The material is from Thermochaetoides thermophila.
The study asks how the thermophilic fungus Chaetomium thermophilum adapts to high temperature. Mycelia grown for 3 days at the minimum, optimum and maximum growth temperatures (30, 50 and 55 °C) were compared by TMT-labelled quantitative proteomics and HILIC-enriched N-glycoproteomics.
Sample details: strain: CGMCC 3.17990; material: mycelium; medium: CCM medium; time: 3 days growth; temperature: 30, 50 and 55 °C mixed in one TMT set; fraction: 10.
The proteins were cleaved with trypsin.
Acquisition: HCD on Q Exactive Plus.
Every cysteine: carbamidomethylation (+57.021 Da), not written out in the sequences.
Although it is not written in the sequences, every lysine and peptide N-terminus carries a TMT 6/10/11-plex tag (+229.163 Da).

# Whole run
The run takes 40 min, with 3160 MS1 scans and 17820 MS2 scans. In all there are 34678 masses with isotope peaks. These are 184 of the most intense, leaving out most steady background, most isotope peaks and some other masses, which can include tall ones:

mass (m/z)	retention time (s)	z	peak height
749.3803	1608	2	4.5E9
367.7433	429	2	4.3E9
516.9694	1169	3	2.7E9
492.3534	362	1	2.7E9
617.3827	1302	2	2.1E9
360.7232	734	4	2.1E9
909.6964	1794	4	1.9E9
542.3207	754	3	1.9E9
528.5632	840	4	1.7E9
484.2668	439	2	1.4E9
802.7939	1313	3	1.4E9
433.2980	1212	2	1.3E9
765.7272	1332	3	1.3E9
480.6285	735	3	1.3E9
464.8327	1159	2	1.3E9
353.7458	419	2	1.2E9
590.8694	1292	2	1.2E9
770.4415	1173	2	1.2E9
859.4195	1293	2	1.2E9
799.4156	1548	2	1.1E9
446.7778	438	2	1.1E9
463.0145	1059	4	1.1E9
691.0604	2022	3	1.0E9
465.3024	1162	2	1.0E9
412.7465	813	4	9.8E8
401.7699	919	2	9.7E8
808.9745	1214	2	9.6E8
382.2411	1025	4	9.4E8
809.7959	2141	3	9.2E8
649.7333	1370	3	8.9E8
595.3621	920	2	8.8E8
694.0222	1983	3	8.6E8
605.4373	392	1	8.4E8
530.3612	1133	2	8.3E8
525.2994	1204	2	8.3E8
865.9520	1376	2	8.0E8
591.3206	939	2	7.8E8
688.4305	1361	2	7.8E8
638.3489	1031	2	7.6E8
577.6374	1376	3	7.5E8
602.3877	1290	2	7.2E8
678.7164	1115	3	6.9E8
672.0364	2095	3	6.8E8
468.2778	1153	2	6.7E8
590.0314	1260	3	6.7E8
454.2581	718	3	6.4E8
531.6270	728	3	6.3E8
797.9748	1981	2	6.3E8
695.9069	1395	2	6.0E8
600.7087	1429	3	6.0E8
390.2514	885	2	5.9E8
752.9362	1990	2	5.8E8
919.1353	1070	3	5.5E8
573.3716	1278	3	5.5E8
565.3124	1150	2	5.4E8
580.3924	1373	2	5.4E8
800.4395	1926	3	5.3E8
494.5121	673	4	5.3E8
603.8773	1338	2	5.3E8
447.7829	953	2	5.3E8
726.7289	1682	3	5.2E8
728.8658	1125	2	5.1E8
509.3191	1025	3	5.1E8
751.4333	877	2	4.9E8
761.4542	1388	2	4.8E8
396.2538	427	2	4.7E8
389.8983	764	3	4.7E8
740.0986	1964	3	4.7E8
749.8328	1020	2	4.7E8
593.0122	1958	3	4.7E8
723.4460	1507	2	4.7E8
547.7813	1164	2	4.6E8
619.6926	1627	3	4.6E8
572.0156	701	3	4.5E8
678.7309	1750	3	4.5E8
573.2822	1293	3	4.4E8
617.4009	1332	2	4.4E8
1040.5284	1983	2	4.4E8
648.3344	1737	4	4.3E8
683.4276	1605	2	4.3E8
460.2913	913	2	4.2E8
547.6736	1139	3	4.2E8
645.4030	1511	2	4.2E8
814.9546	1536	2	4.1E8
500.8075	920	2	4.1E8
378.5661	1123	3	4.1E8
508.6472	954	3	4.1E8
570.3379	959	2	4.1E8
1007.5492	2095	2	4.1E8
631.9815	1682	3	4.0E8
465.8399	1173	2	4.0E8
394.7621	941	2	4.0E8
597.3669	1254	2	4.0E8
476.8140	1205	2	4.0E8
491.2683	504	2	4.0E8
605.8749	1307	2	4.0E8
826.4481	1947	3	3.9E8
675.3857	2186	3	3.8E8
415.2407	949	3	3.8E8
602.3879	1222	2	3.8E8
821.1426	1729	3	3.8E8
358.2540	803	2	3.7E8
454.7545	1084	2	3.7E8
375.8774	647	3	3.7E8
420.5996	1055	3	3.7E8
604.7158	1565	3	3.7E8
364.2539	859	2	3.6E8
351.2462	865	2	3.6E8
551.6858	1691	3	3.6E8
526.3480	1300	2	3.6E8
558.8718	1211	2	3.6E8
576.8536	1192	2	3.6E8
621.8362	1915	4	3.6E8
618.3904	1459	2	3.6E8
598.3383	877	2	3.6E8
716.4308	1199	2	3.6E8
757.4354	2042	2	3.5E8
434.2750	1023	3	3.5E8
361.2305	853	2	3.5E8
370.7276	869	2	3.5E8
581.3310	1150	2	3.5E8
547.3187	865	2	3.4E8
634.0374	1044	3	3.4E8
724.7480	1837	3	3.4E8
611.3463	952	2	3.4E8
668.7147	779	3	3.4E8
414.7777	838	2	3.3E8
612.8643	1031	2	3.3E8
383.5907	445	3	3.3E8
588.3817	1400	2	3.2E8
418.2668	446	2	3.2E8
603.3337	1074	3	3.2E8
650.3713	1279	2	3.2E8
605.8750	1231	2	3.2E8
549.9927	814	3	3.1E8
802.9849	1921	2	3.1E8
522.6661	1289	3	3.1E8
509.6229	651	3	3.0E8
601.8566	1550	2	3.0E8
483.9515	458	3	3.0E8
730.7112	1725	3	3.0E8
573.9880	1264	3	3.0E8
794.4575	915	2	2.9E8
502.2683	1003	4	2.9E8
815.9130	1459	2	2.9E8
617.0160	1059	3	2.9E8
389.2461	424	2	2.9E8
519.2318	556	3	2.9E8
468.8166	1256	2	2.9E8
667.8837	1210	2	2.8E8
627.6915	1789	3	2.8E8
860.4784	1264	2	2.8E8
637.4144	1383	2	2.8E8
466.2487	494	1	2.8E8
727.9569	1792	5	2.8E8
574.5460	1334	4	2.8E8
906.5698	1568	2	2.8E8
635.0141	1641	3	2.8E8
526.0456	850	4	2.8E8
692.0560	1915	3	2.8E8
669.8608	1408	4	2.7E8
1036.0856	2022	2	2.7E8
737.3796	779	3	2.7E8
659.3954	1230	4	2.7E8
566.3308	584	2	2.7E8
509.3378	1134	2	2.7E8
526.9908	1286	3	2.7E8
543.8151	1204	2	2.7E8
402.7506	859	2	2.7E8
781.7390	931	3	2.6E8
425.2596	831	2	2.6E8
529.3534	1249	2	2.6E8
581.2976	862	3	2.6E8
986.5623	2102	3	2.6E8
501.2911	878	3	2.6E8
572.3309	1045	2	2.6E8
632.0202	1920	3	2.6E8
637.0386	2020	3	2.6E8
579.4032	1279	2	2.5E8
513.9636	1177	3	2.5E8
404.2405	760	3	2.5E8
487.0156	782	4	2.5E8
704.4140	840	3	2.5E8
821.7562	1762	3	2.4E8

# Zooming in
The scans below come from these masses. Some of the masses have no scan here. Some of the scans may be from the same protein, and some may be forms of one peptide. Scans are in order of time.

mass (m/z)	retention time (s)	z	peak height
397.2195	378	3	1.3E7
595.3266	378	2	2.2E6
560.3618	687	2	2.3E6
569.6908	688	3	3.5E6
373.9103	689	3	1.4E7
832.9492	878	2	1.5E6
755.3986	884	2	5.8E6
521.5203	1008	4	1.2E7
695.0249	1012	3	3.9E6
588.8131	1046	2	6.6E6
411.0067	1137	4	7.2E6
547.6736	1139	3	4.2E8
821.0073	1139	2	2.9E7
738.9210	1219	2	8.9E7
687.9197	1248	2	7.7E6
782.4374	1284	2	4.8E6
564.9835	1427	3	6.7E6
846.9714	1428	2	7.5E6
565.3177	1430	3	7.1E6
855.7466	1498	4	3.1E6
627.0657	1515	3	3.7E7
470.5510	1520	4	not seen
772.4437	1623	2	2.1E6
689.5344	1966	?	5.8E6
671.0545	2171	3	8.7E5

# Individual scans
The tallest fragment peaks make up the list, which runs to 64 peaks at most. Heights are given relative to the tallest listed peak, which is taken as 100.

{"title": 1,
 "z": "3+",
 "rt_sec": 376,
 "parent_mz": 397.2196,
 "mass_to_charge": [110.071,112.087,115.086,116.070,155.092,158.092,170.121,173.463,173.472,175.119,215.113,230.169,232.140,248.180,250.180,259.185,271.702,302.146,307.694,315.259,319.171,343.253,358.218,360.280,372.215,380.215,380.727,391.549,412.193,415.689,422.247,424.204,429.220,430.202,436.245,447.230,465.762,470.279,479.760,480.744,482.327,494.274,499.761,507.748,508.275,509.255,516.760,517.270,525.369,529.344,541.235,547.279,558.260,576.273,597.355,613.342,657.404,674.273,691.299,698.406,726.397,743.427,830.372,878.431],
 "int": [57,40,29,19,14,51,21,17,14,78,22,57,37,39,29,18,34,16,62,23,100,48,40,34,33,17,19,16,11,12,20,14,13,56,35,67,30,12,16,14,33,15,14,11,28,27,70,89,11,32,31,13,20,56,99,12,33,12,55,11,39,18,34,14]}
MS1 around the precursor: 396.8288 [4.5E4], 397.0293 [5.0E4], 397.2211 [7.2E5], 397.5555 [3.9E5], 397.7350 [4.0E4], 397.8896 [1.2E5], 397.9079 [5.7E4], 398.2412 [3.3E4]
Best hit: IRDEQSGR
Reliability: high
Explained peaks: y_1 = 175.119, y_2 = 232.140, y_3 = 319.171, y_4 = 447.230, y_5 = 576.273, y_6 = 691.299, y_7(2+) = 424.204, b_1 = 343.253, b_2(2+) = 250.180, b_3(2+) = 307.694, b_4 = 743.427, b_4(2+) = 372.215, b_5(2+) = 436.245, b_6(2+) = 479.760, b_7(2+) = 508.275, y_1-17 = 158.092, y_2-17 = 215.113, y_3-17 = 302.146, y_4-18 = 429.220, y_4-17 = 430.202, y_5-18 = 558.260, y_6-17 = 674.273, y_7-17 = 830.372, y_7-17(2+) = 415.689, b_2-17 = 482.327, b_3-17 = 597.355, b_4-17 = 726.397, b_7-17(2+) = 499.761, a_1 = 315.259, parent-17(3+) = 391.549, imm(R-17) = 112.087, cleaved tag = 230.169

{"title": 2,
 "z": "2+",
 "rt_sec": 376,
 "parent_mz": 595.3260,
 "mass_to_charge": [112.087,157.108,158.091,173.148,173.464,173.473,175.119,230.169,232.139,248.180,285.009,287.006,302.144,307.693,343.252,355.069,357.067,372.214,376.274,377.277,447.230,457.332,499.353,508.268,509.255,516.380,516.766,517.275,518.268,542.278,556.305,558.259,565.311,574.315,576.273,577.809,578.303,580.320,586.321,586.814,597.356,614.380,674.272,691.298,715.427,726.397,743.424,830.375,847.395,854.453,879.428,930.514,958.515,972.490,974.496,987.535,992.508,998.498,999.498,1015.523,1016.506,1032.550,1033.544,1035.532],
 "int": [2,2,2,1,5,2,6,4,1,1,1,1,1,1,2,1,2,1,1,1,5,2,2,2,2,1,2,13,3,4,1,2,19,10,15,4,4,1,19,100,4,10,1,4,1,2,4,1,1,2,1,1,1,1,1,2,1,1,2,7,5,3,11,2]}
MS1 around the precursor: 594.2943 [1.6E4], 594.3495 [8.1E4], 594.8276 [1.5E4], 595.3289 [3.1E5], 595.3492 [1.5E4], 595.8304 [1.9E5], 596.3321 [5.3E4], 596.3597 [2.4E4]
The same neutral mass as scan 1, in a different charge state and at about the same time. Shared peaks include that scan's b_4, b_4(2+), b_7(2+), y_1, y_2, y_4, y_5 and y_6.
Best hit: IRDEQSGR
Reliability: high
Explained peaks: y_1 = 175.119, y_2 = 232.139, y_4 = 447.230, y_5 = 576.273, y_6 = 691.298, y_7 = 847.395, b_1 = 343.252, b_2 = 499.353, b_3 = 614.380, b_4 = 743.424, b_4(2+) = 372.214, b_6 = 958.515, b_7 = 1015.523, b_7(2+) = 508.268, y_1-18 = 157.108, y_1-17 = 158.091, y_3-17 = 302.144, y_5-18 = 558.259, y_6-17 = 674.272, y_7-17 = 830.375, b_3-17 = 597.356, b_4-17 = 726.397, b_5-17 = 854.453, b_7-17 = 998.498, a_4 = 715.427, a_6 = 930.514, a_7 = 987.535, parent-18(2+) = 586.321, parent-17(2+) = 586.814, imm(R-17) = 112.087, cleaved tag = 230.169

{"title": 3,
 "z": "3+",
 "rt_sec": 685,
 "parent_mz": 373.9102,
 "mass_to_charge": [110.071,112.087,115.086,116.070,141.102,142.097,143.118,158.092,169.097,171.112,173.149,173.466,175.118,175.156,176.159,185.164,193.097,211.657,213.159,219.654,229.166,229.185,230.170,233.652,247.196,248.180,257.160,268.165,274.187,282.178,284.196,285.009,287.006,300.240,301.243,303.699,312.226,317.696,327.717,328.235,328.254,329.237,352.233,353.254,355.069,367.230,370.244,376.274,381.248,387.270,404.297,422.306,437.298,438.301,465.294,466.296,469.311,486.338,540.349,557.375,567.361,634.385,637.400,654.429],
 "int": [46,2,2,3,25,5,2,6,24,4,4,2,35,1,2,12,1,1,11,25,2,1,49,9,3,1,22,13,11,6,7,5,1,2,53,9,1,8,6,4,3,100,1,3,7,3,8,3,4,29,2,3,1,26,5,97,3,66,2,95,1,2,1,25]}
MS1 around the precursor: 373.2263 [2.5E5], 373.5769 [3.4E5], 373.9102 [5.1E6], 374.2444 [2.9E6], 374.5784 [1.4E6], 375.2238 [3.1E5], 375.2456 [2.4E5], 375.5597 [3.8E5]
Best hit: VHPAVIVR
Reliability: high
Explained peaks: y_1 = 175.118, y_2 = 274.187, y_3 = 387.270, y_4 = 486.338, y_5 = 557.375, y_6 = 654.429, y_6(2+) = 327.717, b_1 = 329.237, b_2 = 466.296, b_2(2+) = 233.652, b_3(2+) = 282.178, b_4 = 634.385, b_4(2+) = 317.696, b_5(2+) = 367.230, y_1-17 = 158.092, y_2-17 = 257.160, y_3-17 = 370.244, y_4-17 = 469.311, y_5-17 = 540.349, y_6-17 = 637.400, a_1 = 301.243, a_2 = 438.301, PA-28 internal = 141.102, AV-28 internal = 143.118, PA internal = 169.097, AV internal = 171.112, VI-28 internal = 185.164, VI internal = 213.159, PAV internal = 268.165, AVI internal = 284.196, VIV internal = 312.226, PAVI internal = 381.248, imm(H) = 110.071, imm(R-17) = 112.087, cleaved tag = 230.170

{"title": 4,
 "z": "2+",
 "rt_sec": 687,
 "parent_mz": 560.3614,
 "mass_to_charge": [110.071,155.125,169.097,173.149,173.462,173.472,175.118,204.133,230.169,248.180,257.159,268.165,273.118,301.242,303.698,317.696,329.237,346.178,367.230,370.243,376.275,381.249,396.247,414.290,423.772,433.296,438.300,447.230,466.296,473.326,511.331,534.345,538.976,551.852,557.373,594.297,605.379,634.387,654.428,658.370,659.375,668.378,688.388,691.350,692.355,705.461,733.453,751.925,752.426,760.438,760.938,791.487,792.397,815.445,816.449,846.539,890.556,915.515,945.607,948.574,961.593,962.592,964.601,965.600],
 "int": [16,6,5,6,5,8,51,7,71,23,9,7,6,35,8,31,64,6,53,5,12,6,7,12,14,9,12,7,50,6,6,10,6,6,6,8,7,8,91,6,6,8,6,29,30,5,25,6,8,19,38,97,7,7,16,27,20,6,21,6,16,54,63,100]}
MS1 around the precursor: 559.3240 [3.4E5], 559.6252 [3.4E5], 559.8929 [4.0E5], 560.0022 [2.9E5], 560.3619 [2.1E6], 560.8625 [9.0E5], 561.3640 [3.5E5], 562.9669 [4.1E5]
Same neutral mass as scan 3, at another charge and at about the same time. Shared peaks include that scan's b_1, b_2, b_4, b_4(2+), b_5(2+), y_1, y_5 and y_6.
Best hit: VHPAVIVR
Reliability: high
Explained peaks: y_1 = 175.118, y_5 = 557.373, y_6 = 654.428, y_7 = 791.487, y_7(2+) = 396.247, b_1 = 329.237, b_2 = 466.296, b_4 = 634.387, b_4(2+) = 317.696, b_5 = 733.453, b_5(2+) = 367.230, b_6 = 846.539, b_6(2+) = 423.772, b_7 = 945.607, y_2-17 = 257.159, y_3-17 = 370.243, a_1 = 301.242, a_2 = 438.300, a_5 = 705.461, parent-17(2+) = 551.852, PA internal = 169.097, PAV internal = 268.165, PAVI internal = 381.249, imm(H) = 110.071, cleaved tag = 230.169

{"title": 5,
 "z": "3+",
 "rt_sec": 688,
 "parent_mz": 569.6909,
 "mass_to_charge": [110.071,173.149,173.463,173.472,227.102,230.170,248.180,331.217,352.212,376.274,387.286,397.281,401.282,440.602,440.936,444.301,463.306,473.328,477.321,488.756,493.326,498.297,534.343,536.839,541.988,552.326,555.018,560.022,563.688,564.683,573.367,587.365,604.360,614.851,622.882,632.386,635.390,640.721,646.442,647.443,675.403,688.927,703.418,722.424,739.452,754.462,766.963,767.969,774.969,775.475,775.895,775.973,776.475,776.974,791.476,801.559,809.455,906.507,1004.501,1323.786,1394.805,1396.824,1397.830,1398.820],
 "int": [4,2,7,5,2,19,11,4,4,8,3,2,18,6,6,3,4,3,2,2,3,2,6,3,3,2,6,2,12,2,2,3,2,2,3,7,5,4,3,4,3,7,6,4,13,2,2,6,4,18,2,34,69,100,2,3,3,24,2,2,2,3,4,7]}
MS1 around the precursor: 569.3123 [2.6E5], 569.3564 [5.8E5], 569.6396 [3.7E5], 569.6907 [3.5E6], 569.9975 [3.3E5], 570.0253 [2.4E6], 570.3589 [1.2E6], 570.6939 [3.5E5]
Best hit: TLKPSSTASK
Reliability: high
Explained peaks: y_1 = 376.274, y_2 = 463.306, y_3 = 534.343, y_4 = 635.390, y_5 = 722.424, y_6 = 809.455, y_7 = 906.507, y_8(2+) = 632.386, y_9(2+) = 688.927, b_1 = 331.217, b_2 = 444.301, b_3 = 801.559, b_3(2+) = 401.282, b_5(2+) = 493.326, b_6(2+) = 536.839, b_7(2+) = 587.365, b_8(2+) = 622.882, parent-18(3+) = 563.688, cleaved tag = 230.170

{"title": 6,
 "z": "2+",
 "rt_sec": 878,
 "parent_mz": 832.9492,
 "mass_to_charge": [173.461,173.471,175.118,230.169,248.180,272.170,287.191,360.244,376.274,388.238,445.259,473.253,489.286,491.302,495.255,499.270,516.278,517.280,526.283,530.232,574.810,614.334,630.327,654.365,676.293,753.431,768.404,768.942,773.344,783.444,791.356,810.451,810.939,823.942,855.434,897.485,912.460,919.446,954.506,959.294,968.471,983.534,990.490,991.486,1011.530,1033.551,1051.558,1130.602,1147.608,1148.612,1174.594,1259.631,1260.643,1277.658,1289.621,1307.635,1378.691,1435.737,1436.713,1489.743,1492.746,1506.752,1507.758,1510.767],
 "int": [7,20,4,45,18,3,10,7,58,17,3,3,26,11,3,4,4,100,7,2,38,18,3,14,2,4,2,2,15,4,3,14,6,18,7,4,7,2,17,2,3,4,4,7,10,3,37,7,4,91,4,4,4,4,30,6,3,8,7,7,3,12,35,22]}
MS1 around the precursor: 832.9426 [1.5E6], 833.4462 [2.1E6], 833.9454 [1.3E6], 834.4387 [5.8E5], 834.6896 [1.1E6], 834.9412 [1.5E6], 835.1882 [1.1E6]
Best hit: GTEPPGSGVYDK
Reliability: high
Explained peaks: y_1 = 376.274, y_2 = 491.302, y_3 = 654.365, y_4 = 753.431, y_5 = 810.451, y_6 = 897.485, y_7 = 954.506, y_8 = 1051.558, y_8(2+) = 526.283, y_9 = 1148.612, y_9(2+) = 574.810, y_10 = 1277.658, y_11 = 1378.691, b_1 = 287.191, b_2 = 388.238, b_3 = 517.280, b_4 = 614.334, b_6 = 768.404, b_7 = 855.434, b_8 = 912.460, b_9 = 1011.530, b_10 = 1174.594, b_11 = 1289.621, y_8-18 = 1033.551, y_9-18 = 1130.602, y_10-18(2+) = 630.327, b_3-18 = 499.270, a_2 = 360.244, a_3 = 489.286, a_9 = 983.534, parent-18(2+) = 823.942, PPGSGV internal = 495.255, cleaved tag = 230.169

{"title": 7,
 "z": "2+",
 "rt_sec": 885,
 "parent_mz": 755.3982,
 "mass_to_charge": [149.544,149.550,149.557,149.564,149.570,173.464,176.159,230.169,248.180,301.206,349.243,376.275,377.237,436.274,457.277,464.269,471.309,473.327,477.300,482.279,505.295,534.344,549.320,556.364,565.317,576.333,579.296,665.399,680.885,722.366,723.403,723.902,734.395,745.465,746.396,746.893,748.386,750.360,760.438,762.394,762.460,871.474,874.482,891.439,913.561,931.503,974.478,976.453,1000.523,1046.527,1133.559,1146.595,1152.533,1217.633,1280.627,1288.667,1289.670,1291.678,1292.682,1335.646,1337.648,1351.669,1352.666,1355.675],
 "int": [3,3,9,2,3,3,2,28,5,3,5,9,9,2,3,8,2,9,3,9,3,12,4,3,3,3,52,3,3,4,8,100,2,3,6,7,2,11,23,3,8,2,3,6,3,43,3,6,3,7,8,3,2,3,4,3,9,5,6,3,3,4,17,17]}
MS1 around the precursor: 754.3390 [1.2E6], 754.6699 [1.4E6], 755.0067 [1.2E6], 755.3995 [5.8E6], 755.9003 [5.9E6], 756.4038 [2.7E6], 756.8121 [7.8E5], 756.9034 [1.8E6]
Best hit: FSN(+0.98)GNPEGTK
Reliability: high
Explained peaks: y_1 = 376.275, y_3 = 534.344, y_5 = 760.438, y_6 = 874.482, y_7 = 931.503, y_8 = 1046.527, y_9 = 1133.559, b_1 = 377.237, b_2 = 464.269, b_3 = 579.296, b_5 = 750.360, b_7 = 976.453, a_1 = 349.243, a_2 = 436.274, a_5 = 722.366, parent-18(2+) = 746.396, parent-17(2+) = 746.893, cleaved tag = 230.169

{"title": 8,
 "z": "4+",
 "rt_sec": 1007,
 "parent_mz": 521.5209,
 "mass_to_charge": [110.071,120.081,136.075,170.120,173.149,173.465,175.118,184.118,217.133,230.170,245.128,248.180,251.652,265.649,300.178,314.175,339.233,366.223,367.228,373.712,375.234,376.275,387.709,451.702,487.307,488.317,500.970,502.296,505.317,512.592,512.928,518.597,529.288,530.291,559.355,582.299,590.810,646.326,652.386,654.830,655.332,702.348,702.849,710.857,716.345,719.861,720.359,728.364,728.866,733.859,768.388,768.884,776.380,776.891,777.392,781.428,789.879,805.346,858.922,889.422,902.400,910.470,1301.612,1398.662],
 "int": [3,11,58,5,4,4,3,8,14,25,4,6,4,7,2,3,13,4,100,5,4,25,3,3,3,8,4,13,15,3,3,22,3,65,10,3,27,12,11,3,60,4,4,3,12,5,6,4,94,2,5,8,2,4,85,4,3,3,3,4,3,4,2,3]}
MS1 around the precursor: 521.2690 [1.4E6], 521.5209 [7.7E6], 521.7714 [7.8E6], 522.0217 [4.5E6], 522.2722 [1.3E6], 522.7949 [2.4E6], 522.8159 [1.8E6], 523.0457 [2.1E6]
Best hit: HYPFENREEFEK
Reliability: high
Explained peaks: y_1 = 376.275, y_2 = 505.317, y_3 = 652.386, y_4 = 781.428, y_5 = 910.470, y_7(2+) = 590.810, y_8(2+) = 655.332, y_9(2+) = 728.866, y_10(2+) = 777.392, y_10(3+) = 518.597, y_11(2+) = 858.922, b_1 = 367.228, b_1(2+) = 184.118, b_2 = 530.291, b_2(2+) = 265.649, b_3(2+) = 314.175, b_4(2+) = 387.709, b_9(2+) = 716.345, b_10(2+) = 789.879, y_2-18 = 487.307, y_7-17(2+) = 582.299, y_8-18(2+) = 646.326, y_9-18(2+) = 719.861, y_9-17(2+) = 720.359, y_10-18(2+) = 768.388, y_10-17(2+) = 768.884, a_1 = 339.233, a_2 = 502.296, PF-28 internal = 217.133, PF internal = 245.128, imm(H) = 110.071, imm(F) = 120.081, imm(Y) = 136.075, cleaved tag = 230.170

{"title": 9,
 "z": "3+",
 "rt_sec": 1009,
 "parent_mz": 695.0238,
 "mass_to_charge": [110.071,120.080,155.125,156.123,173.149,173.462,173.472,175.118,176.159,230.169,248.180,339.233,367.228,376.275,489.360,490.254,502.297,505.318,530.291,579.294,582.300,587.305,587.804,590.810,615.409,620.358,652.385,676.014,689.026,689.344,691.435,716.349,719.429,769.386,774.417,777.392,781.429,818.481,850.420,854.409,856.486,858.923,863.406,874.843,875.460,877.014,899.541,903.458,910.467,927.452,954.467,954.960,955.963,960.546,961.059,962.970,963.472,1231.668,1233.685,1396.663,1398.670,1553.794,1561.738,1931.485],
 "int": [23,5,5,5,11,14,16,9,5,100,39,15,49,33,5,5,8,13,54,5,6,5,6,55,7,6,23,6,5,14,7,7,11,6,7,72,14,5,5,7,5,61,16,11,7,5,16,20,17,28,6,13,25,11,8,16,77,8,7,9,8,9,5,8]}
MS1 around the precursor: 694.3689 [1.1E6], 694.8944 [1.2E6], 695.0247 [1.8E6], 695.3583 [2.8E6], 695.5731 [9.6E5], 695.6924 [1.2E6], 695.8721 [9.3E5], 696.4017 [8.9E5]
Same neutral mass as scan 8, in a different charge state and at about the same time. The peaks in common include scan 8's y_1, y_2, y_3, y_4, y_5, y_7(2+), y_10(2+) and y_11(2+).
Best hit: HYPFENREEFEK
Reliability: high
Explained peaks: y_1 = 376.275, y_2 = 505.318, y_3 = 652.385, y_4 = 781.429, y_5 = 910.467, y_7(2+) = 590.810, y_10 = 1553.794, y_10(2+) = 777.392, y_11(2+) = 858.923, b_1 = 367.228, b_2 = 530.291, b_4 = 774.417, b_5 = 903.458, b_7(2+) = 587.305, b_9(2+) = 716.349, b_11(2+) = 854.409, y_7-17(2+) = 582.300, y_11-17(2+) = 850.420, b_10-17 = 1561.738, a_1 = 339.233, a_2 = 502.297, a_5 = 875.460, parent-18(3+) = 689.026, parent-17(3+) = 689.344, imm(H) = 110.071, imm(F) = 120.080, cleaved tag = 230.169, b_7(2+) isotope = 587.804

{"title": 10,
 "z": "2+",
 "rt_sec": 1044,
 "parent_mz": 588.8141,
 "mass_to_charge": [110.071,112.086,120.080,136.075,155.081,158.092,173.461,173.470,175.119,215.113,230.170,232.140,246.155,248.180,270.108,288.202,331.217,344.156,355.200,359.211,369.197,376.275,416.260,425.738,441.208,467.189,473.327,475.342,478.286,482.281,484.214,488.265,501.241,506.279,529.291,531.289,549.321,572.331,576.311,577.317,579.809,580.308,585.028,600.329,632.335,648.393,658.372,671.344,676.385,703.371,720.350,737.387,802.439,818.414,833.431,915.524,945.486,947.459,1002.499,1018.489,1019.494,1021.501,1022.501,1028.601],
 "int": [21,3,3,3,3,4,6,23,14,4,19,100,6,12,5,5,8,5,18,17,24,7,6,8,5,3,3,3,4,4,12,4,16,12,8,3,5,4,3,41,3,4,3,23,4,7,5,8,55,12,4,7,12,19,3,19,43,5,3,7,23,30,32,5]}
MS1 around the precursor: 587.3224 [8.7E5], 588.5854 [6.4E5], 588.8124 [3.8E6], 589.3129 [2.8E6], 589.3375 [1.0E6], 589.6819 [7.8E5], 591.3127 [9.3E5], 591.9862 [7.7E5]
Best hit: EFAVPGDGR
Reliability: high
Explained peaks: y_1 = 175.119, y_2 = 232.140, y_5 = 501.241, y_7 = 671.344, y_8 = 818.414, b_1 = 359.211, b_2 = 506.279, b_3 = 577.317, b_4 = 676.385, b_7 = 945.486, b_8 = 1002.499, y_1-17 = 158.092, y_2-17 = 215.113, y_5-17 = 484.214, b_2-18 = 488.265, b_4-18 = 658.372, a_1 = 331.217, a_2 = 478.286, a_3 = 549.321, a_4 = 648.393, parent-18(2+) = 579.809, PG internal = 155.081, PGD internal = 270.108, imm(R-17) = 112.086, imm(F) = 120.080, cleaved tag = 230.170, parent-18(2+) isotope = 580.308

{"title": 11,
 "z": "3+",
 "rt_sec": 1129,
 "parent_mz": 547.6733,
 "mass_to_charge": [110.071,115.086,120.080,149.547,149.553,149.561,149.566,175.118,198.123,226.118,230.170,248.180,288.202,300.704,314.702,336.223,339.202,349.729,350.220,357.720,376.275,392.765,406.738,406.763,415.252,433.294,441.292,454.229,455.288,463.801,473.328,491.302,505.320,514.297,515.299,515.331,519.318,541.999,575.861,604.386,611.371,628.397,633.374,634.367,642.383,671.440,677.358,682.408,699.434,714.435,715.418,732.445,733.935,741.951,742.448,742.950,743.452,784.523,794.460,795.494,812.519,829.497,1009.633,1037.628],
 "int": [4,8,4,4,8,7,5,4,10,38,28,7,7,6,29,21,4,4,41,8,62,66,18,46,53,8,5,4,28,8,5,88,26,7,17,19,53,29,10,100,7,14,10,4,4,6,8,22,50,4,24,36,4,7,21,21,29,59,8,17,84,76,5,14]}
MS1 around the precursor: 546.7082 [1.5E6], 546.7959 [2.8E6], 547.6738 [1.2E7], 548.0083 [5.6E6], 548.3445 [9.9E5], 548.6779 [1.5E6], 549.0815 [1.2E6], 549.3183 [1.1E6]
Best hit: RIEAIPQIDK
Reliability: high
Explained peaks: y_1 = 376.275, y_2 = 491.302, y_3 = 604.386, y_4 = 732.445, y_5 = 829.497, y_5(2+) = 415.252, b_3 = 628.397, b_3(2+) = 314.702, b_4 = 699.434, b_4(2+) = 350.220, b_5 = 812.519, b_5(2+) = 406.763, b_6(2+) = 455.288, b_7 = 1037.628, b_7(2+) = 519.318, b_8(2+) = 575.861, b_9(2+) = 633.374, y_4-18 = 714.435, y_4-17 = 715.418, y_4-18(2+) = 357.720, y_5-17(2+) = 406.738, b_3-17 = 611.371, b_4-17 = 682.408, b_5-17 = 795.494, a_4 = 671.440, a_5 = 784.523, a_7 = 1009.633, parent-17(3+) = 541.999, PQ-28 internal = 198.123, PQ internal = 226.118, IPQ internal = 339.202, PQID internal = 454.229, cleaved tag = 230.170

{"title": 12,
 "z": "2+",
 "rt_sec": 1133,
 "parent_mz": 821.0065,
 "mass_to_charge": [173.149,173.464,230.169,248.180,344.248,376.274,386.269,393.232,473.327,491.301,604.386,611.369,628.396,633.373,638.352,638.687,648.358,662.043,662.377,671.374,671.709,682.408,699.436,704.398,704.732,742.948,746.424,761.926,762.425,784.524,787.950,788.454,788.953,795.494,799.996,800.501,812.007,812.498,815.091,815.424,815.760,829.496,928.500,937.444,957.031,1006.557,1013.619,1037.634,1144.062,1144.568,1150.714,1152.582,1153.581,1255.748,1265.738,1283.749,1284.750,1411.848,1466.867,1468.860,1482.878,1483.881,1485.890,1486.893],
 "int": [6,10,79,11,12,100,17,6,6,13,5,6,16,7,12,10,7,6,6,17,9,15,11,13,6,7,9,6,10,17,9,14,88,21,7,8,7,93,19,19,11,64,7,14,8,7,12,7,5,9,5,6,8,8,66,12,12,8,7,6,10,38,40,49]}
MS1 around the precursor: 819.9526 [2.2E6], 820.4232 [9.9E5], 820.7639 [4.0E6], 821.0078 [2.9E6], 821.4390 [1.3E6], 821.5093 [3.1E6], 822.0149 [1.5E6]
Same neutral mass as scan 11, in a different charge state and at about the same time. Shared peaks include that scan's b_3, b_4, b_7, b_9(2+), y_1, y_2, y_3 and y_5.
Best hit: RIEAIPQIDK
Reliability: high
Explained peaks: y_1 = 376.274, y_2 = 491.301, y_3 = 604.386, y_5 = 829.496, y_7 = 1013.619, y_9 = 1255.748, b_1 = 386.269, b_3 = 628.396, b_4 = 699.436, b_7 = 1037.634, b_8 = 1150.714, b_9 = 1265.738, b_9(2+) = 633.373, b_3-17 = 611.369, b_4-17 = 682.408, b_5-17 = 795.494, parent-18(2+) = 812.007, parent-17(2+) = 812.498, cleaved tag = 230.169

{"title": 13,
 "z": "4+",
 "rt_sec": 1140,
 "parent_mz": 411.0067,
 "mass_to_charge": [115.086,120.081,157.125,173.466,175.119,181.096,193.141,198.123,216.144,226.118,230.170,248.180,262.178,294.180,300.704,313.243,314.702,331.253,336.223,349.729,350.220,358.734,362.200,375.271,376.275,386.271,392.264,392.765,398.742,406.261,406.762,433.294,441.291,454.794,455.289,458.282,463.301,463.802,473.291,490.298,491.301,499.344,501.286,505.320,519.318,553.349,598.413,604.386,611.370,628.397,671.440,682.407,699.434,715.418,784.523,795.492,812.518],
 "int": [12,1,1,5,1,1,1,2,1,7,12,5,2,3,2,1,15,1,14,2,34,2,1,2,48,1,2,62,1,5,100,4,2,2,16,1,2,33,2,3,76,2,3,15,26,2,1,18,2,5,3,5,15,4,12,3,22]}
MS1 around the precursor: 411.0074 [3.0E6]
The same neutral mass as scan 11, in a different charge state and at about the same time. Shared peaks include that scan's b_4(2+), b_5, b_5(2+), b_6(2+), b_7(2+), y_1, y_2 and y_3.
Best hit: RIEAIPQIDK
Reliability: high
Explained peaks: y_1 = 376.275, y_2 = 491.301, y_3 = 604.386, b_1 = 386.271, b_3 = 628.397, b_3(2+) = 314.702, b_4 = 699.434, b_4(2+) = 350.220, b_5 = 812.518, b_5(2+) = 406.762, b_6(2+) = 455.289, b_7(2+) = 519.318, y_2-18 = 473.291, y_3-17(2+) = 294.180, y_4-17 = 715.418, b_3-17 = 611.370, b_4-17 = 682.407, b_5-17 = 795.492, a_4 = 671.440, a_5 = 784.523, PQ-28 internal = 198.123, PQ internal = 226.118, cleaved tag = 230.170

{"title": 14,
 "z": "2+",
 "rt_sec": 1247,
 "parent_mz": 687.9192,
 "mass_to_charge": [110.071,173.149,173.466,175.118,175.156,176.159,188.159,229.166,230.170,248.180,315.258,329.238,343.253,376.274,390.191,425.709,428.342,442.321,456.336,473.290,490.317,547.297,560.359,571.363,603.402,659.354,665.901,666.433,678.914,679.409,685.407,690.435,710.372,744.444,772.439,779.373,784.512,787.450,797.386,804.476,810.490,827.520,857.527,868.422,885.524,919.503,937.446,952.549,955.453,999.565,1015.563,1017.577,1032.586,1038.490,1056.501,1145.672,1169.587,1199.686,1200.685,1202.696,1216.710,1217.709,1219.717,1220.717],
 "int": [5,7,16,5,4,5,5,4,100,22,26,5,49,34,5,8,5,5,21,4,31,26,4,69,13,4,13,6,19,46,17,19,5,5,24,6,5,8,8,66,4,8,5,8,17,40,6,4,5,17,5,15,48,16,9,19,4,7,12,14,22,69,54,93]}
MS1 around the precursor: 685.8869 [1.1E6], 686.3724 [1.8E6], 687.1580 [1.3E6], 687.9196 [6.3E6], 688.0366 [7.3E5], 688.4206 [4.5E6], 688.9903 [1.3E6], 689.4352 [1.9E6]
Best hit: LLDNSINK
Reliability: high
Explained peaks: y_1 = 376.274, y_2 = 490.317, y_3 = 603.402, y_4 = 690.435, y_5 = 804.476, y_6 = 919.503, y_7 = 1032.586, b_1 = 343.253, b_2 = 456.336, b_3 = 571.363, b_4 = 685.407, b_5 = 772.439, b_6 = 885.524, b_7 = 999.565, y_2-17 = 473.290, y_5-17 = 787.450, y_7-17 = 1015.563, a_1 = 315.258, a_2 = 428.342, a_5 = 744.444, a_6 = 857.527, parent-18(2+) = 678.914, parent-17(2+) = 679.409, cleaved tag = 230.170

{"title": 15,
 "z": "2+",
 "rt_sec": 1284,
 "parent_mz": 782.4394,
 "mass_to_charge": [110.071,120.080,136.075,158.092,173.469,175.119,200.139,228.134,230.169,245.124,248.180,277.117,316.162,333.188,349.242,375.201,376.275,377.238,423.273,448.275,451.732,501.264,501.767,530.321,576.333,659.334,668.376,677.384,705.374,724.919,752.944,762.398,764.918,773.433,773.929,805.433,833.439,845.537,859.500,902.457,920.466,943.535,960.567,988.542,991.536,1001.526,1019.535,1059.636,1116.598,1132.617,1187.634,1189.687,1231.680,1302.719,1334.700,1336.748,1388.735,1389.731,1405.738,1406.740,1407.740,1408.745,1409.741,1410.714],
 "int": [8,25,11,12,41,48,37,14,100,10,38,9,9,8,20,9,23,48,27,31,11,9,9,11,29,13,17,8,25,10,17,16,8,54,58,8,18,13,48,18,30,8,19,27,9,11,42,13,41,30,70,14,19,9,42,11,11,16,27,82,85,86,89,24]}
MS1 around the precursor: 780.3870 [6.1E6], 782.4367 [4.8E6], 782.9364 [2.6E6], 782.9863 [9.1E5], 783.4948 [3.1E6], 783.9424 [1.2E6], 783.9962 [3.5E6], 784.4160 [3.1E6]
Best hit: FAQEGASVIVASR
Reliability: high
Explained peaks: y_1 = 175.119, y_3 = 333.188, y_9 = 859.500, y_10 = 988.542, y_11 = 1116.598, y_12 = 1187.634, b_1 = 377.238, b_2 = 448.275, b_3 = 576.333, b_4 = 705.374, b_5 = 762.398, b_6 = 833.439, b_7 = 920.466, b_8 = 1019.535, b_9 = 1132.617, b_10 = 1231.680, b_11 = 1302.719, y_1-17 = 158.092, y_2-17 = 245.124, y_3-17 = 316.162, b_7-18 = 902.457, b_8-18 = 1001.526, a_1 = 349.242, a_4 = 677.384, a_6 = 805.433, a_8 = 991.536, parent-18(2+) = 773.433, parent-17(2+) = 773.929, imm(F) = 120.080, cleaved tag = 230.169

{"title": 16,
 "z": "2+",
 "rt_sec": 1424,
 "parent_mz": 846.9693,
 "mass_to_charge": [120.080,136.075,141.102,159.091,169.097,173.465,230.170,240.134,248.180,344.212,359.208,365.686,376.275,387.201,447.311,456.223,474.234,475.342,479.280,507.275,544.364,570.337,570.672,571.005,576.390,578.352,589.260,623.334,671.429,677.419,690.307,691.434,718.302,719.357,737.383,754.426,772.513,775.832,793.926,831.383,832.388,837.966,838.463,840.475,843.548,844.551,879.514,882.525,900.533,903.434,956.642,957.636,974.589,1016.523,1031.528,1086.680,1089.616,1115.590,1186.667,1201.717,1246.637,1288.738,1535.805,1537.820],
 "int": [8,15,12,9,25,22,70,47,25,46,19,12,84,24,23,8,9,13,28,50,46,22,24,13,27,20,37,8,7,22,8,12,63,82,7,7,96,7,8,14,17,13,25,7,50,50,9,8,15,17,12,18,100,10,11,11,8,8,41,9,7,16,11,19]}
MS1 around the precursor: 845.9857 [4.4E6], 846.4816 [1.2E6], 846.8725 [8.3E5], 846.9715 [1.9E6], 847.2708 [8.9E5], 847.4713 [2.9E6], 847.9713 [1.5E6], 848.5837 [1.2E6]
Best hit: NYPDPSIVMAK
Reliability: high
Explained peaks: y_1 = 376.275, y_2 = 447.311, y_3 = 578.352, y_4 = 677.419, y_7 = 974.589, y_8 = 1089.616, y_9 = 1186.667, b_1 = 344.212, b_2 = 507.275, b_4 = 719.357, b_6 = 903.434, b_7 = 1016.523, b_8 = 1115.590, b_9 = 1246.637, a_2 = 479.280, parent-18(2+) = 837.966, parent-17(2+) = 838.463, imm(Y) = 136.075, cleaved tag = 230.170

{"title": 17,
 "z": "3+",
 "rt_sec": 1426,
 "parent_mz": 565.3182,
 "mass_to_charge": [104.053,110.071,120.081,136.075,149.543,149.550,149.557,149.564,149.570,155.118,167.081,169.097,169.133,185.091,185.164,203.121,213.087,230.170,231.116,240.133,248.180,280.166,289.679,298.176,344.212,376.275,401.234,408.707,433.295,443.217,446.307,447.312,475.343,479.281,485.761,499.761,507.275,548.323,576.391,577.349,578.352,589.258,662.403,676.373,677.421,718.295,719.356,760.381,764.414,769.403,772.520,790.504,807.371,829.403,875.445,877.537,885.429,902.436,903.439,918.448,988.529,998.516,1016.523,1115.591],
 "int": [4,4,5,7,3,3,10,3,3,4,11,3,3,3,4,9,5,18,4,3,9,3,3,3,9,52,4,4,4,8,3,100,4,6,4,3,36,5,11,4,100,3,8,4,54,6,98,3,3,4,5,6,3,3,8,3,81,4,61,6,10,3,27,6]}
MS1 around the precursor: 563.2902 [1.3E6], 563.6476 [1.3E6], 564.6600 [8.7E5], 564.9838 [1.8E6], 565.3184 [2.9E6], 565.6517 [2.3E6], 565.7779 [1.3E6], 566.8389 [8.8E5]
Best hit: NYPDPSIVMAK at M+1
Reliability: high
Explained peaks: y_1 = 376.275, y_2 = 447.312, y_3 = 578.352, y_3(2+) = 289.679, y_4 = 677.421, y_5 = 790.504, y_6 = 877.537, b_1 = 344.212, b_2 = 507.275, b_4 = 719.356, b_6 = 903.439, b_7 = 1016.523, b_8 = 1115.591, b_6-18 = 885.429, b_7-18 = 998.516, a_2 = 479.281, a_6 = 875.445, a_7 = 988.529, PS-18 internal = 167.081, PS internal = 185.091, VM-28 internal = 203.121, PD internal = 213.087, VM internal = 231.116, PSI-18 internal = 280.166, PSI internal = 298.176, imm(M) = 104.053, imm(Y) = 136.075, cleaved tag = 230.170

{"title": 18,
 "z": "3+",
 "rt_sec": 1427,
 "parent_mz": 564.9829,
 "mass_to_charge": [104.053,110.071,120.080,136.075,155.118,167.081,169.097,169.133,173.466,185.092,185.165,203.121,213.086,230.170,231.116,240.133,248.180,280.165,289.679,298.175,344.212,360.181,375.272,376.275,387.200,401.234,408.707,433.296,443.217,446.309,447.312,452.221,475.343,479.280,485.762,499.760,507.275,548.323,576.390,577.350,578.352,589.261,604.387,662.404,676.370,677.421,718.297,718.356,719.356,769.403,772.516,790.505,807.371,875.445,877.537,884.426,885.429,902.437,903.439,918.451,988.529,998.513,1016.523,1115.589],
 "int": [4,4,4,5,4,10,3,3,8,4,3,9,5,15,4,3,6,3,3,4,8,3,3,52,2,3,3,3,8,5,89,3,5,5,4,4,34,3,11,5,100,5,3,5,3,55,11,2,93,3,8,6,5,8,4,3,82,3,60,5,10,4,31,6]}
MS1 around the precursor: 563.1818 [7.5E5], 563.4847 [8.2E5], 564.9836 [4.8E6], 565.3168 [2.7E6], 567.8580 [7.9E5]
The same neutral mass as scan 16, in a different charge state and at about the same time. The peaks in common include scan 16's b_4, b_6, b_7, b_8, y_1, y_2, y_3 and y_4.
Best hit: NYPDPSIVMAK
Reliability: high
Explained peaks: y_1 = 376.275, y_2 = 447.312, y_3 = 578.352, y_3(2+) = 289.679, y_4 = 677.421, y_5 = 790.505, y_6 = 877.537, b_1 = 344.212, b_2 = 507.275, b_4 = 719.356, b_6 = 903.439, b_7 = 1016.523, b_8 = 1115.589, b_6-18 = 885.429, b_7-18 = 998.513, a_2 = 479.280, a_6 = 875.445, a_7 = 988.529, PS-18 internal = 167.081, PS internal = 185.092, VM-28 internal = 203.121, PD internal = 213.086, VM internal = 231.116, PSI-18 internal = 280.165, PSI internal = 298.175, imm(M) = 104.053, imm(Y) = 136.075, cleaved tag = 230.170

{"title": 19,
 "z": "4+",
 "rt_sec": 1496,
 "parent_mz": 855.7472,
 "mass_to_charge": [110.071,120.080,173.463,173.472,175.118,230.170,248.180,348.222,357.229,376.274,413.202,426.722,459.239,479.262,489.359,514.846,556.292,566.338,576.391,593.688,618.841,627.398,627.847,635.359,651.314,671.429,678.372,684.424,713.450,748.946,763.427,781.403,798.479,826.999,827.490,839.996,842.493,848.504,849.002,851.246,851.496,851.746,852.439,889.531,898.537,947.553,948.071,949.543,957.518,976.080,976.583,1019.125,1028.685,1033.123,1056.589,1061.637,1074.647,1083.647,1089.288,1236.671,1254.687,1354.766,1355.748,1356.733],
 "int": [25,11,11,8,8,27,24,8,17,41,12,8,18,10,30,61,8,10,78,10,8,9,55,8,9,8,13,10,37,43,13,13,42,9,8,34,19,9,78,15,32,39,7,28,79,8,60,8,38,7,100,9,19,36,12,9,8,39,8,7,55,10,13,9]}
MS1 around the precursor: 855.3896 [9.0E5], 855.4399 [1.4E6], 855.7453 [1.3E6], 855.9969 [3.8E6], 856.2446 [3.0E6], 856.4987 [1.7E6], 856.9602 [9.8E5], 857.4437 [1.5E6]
Best hit: NITLKPGANEVTVVGLTPTVDEHSIK
Reliability: high
Explained peaks: y_1 = 376.274, y_2 = 489.359, y_3 = 576.391, y_4 = 713.450, y_4(2+) = 357.229, y_5 = 842.493, y_6 = 957.518, y_6(2+) = 479.262, y_7 = 1056.589, y_9 = 1254.687, y_9(2+) = 627.847, y_10(2+) = 678.372, y_12(2+) = 763.427, b_4 = 671.429, b_5 = 1028.685, b_5(2+) = 514.846, b_8(2+) = 627.398, b_9(2+) = 684.424, b_10(2+) = 748.946, b_11(2+) = 798.479, b_12(2+) = 849.002, b_13(2+) = 898.537, b_14(2+) = 948.071, b_15(2+) = 976.583, b_16(2+) = 1033.123, b_17(2+) = 1083.647, y_4-18(2+) = 348.222, y_9-18 = 1236.671, y_9-18(2+) = 618.841, b_12-18(2+) = 839.996, b_13-18(2+) = 889.531, b_17-18(2+) = 1074.647, parent-18(4+) = 851.246, parent-17(4+) = 851.496, PTVD internal = 413.202, imm(H) = 110.071, cleaved tag = 230.170, parent-17(4+) isotope = 851.746

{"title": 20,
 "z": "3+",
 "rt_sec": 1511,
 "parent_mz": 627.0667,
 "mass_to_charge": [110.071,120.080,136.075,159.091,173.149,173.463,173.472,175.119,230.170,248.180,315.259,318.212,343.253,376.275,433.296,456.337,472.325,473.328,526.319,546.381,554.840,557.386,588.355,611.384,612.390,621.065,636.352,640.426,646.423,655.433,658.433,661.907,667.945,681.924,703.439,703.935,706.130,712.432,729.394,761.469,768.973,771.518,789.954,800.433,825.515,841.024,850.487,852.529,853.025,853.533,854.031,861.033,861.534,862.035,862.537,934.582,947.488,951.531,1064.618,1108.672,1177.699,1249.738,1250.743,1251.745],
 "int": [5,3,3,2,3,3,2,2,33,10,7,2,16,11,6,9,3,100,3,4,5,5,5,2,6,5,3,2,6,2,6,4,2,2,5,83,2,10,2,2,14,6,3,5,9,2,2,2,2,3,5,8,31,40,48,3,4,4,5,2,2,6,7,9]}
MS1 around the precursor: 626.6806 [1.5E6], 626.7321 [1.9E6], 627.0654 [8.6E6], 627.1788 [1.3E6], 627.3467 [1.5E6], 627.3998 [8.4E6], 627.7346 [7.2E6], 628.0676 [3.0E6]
Best hit: LLTTLYKDPK
Reliability: high
Explained peaks: y_1 = 376.275, y_2 = 473.328, y_3 = 588.355, y_5 = 1108.672, y_5(2+) = 554.840, y_6(2+) = 611.384, y_7(2+) = 661.907, y_8(2+) = 712.432, y_9(2+) = 768.973, b_1 = 343.253, b_2 = 456.337, b_3 = 557.386, b_4 = 658.433, b_5 = 771.518, b_6 = 934.582, b_7(2+) = 646.423, b_8(2+) = 703.935, b_4-18 = 640.426, a_1 = 315.259, parent-18(3+) = 621.065, YKD internal = 636.352, imm(Y) = 136.075, cleaved tag = 230.170

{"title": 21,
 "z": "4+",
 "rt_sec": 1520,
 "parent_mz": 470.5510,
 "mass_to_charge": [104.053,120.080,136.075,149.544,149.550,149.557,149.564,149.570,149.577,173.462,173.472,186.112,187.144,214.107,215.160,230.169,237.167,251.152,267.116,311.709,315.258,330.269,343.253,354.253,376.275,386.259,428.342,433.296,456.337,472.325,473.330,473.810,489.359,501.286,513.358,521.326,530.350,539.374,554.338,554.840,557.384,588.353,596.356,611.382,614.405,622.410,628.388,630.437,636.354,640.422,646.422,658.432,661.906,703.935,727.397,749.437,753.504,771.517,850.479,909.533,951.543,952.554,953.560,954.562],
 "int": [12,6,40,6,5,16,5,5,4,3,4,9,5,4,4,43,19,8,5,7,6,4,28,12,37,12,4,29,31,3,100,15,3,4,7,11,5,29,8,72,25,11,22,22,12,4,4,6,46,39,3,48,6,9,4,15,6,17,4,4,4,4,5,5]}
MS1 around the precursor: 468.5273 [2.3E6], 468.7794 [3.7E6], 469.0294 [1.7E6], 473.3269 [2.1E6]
Same neutral mass as scan 20, in a different charge state and at about the same time. The peaks in common include scan 20's b_7(2+), b_8(2+), y_1, y_2, y_3, y_5(2+), y_6(2+) and y_7(2+).
Best hit: LLTTLYKDPK
Reliability: high
Explained peaks: y_1 = 376.275, y_2 = 473.330, y_2(2+) = 237.167, y_3 = 588.353, y_5(2+) = 554.840, y_6(2+) = 611.382, y_7(2+) = 661.906, b_1 = 343.253, b_2 = 456.337, b_3 = 557.384, b_4 = 658.432, b_5 = 771.517, b_7(2+) = 646.422, b_8(2+) = 703.935, b_3-18 = 539.374, b_4-18 = 640.422, b_5-18 = 753.504, a_1 = 315.258, a_2 = 428.342, a_4 = 630.437, YK internal = 521.326, YKD internal = 636.354, LYKD internal = 749.437, imm(Y) = 136.075, cleaved tag = 230.169

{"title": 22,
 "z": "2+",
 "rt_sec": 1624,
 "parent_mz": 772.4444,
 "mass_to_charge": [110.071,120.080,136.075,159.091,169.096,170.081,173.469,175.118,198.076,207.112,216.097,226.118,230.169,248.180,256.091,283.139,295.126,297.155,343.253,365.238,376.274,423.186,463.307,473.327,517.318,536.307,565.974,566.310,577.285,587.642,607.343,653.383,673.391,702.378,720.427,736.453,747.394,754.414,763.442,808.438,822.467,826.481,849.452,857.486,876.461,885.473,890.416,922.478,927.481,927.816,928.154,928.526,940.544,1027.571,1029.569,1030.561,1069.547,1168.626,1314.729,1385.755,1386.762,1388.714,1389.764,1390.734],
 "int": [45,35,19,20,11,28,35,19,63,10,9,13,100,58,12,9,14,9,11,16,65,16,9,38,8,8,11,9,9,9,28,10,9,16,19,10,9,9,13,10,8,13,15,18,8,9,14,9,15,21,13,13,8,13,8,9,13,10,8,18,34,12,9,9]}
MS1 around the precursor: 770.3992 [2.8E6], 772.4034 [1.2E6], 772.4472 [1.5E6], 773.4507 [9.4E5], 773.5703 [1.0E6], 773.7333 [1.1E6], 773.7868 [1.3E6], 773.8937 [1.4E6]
Best hit: SSLSGFGGFVK
Reliability: high
Explained peaks: y_1 = 376.274, y_5 = 736.453, y_7 = 940.544, y_8 = 1027.571, b_3 = 517.318, b_6 = 808.438, b_8 = 922.478, b_9 = 1069.547, b_10 = 1168.626, parent-18(2+) = 763.442, imm(F) = 120.080, cleaved tag = 230.169

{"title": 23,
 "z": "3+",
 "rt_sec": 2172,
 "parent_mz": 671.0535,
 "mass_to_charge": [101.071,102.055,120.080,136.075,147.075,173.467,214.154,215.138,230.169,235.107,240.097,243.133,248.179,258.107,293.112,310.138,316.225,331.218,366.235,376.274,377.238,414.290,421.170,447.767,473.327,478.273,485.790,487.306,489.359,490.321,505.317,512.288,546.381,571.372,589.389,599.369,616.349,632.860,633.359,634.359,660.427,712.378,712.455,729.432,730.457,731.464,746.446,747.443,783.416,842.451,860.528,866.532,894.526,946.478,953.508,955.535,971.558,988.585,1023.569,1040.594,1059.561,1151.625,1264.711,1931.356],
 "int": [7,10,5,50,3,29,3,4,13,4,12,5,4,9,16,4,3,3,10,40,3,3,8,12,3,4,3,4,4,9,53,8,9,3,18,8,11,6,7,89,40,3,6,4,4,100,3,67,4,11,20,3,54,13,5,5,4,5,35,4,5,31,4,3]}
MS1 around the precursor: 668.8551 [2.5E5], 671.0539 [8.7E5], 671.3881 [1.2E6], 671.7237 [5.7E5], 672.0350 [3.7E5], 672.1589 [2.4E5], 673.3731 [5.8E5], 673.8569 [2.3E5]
Best hit: FLVAAYEQLLEEK
Reliability: high
Explained peaks: y_1 = 376.274, y_2 = 505.317, y_3 = 634.359, y_4 = 747.443, y_5 = 860.528, y_6 = 988.585, b_1 = 377.238, b_2 = 490.321, b_3 = 589.389, b_4 = 660.427, b_5 = 731.464, b_6 = 894.526, b_7 = 1023.569, b_8 = 1151.625, b_9 = 1264.711, y_2-18 = 487.306, y_3-18 = 616.349, y_4-18 = 729.432, y_6-17 = 971.558, y_6-18(2+) = 485.790, a_6 = 866.532, LE-28 internal = 215.138, AY internal = 235.107, EQ-18 internal = 240.097, LE internal = 243.133, EQ internal = 258.107, YE internal = 293.112, YEQ internal = 421.170, imm(Q) = 101.071, imm(E) = 102.055, imm(F) = 120.080, imm(Y) = 136.075, cleaved tag = 230.169

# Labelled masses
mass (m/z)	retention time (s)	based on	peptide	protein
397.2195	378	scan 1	IRDEQSGR	Isoleucine--tRNA ligase, cytoplasmic (G0RYN8)
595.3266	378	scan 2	IRDEQSGR	Isoleucine--tRNA ligase, cytoplasmic (G0RYN8)
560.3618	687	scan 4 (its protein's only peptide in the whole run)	VHPAVIVR	60S ribosomal protein l23-like protein (G0SI44) (rests on one peptide)
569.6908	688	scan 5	TLKPSSTASK	Mucoidy inhibitor-like protein (G0S473)
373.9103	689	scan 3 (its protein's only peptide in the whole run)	VHPAVIVR	60S ribosomal protein l23-like protein (G0SI44) (rests on one peptide)
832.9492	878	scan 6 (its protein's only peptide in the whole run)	GTEPPGSGVYDK	Peptide-methionine (R)-S-oxide reductase (G0S911) (rests on one peptide)
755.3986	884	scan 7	FSN(+0.98)GNPEGTK	Raptor N-terminal CASPase-like domain-containing protein (G0S1S2)
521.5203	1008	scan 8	HYPFENREEFEK	Isoleucine--tRNA ligase, cytoplasmic (G0RYN8)
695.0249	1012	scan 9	HYPFENREEFEK	Isoleucine--tRNA ligase, cytoplasmic (G0RYN8)
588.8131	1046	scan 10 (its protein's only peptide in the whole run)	EFAVPGDGR	Uncharacterized protein (G0SGQ9) (rests on one peptide)
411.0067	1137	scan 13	RIEAIPQIDK	Glutathione S-transferase class-mu 26 kDa isozyme (P08515)
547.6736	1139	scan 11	RIEAIPQIDK	Glutathione S-transferase class-mu 26 kDa isozyme (P08515)
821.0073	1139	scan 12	RIEAIPQIDK	Glutathione S-transferase class-mu 26 kDa isozyme (P08515)
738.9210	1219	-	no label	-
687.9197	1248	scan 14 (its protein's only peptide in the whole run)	LLDNSINK	ATP synthase protein 8 (G1DJA8) (rests on one peptide)
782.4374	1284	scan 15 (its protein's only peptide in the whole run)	FAQEGASVIVASR	3-oxoacyl-acyl carrier protein reductase-like protein (G0RZ55) (rests on one peptide)
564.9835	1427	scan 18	NYPDPSIVMAK	Isoleucine--tRNA ligase, cytoplasmic (G0RYN8)
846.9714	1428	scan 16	NYPDPSIVMAK	Isoleucine--tRNA ligase, cytoplasmic (G0RYN8)
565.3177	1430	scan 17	NYPDPSIVMAK at M+1	Isoleucine--tRNA ligase, cytoplasmic (G0RYN8)
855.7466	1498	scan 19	NITLKPGANEVTVVGLTPTVDEHSIK	Mucoidy inhibitor-like protein (G0S473)
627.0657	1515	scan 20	LLTTLYKDPK	Isoleucine--tRNA ligase, cytoplasmic (G0RYN8)
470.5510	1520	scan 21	LLTTLYKDPK	Isoleucine--tRNA ligase, cytoplasmic (G0RYN8)
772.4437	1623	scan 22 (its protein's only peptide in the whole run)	SSLSGFGGFVK	Uncharacterized protein (G0SE69) (rests on one peptide)
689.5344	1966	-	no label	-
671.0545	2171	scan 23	FLVAAYEQLLEEK	Raptor N-terminal CASPase-like domain-containing protein (G0S1S2)

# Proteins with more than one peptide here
- Scans 1, 2, 8, 9, 16, 17, 18, 20 and 21: 4 peptides of Isoleucine--tRNA ligase, cytoplasmic (CTHT_0007350, G0RYN8, Chaetomium thermophilum). These scans cover residues 241-248, 256-265, 537-548 and 605-615 of its 2313 residues.
- Scans 5 and 19: 2 peptides of Mucoidy inhibitor-like protein (CTHT_0030960, G0S473, Chaetomium thermophilum). These scans cover residues 34-59 and 563-572 of its 784 residues.
- Scans 7 and 23: 2 peptides of Raptor N-terminal CASPase-like domain-containing protein (CTHT_0014610, G0S1S2, Chaetomium thermophilum). These scans cover residues 884-896 and 1221-1230 of its 1504 residues.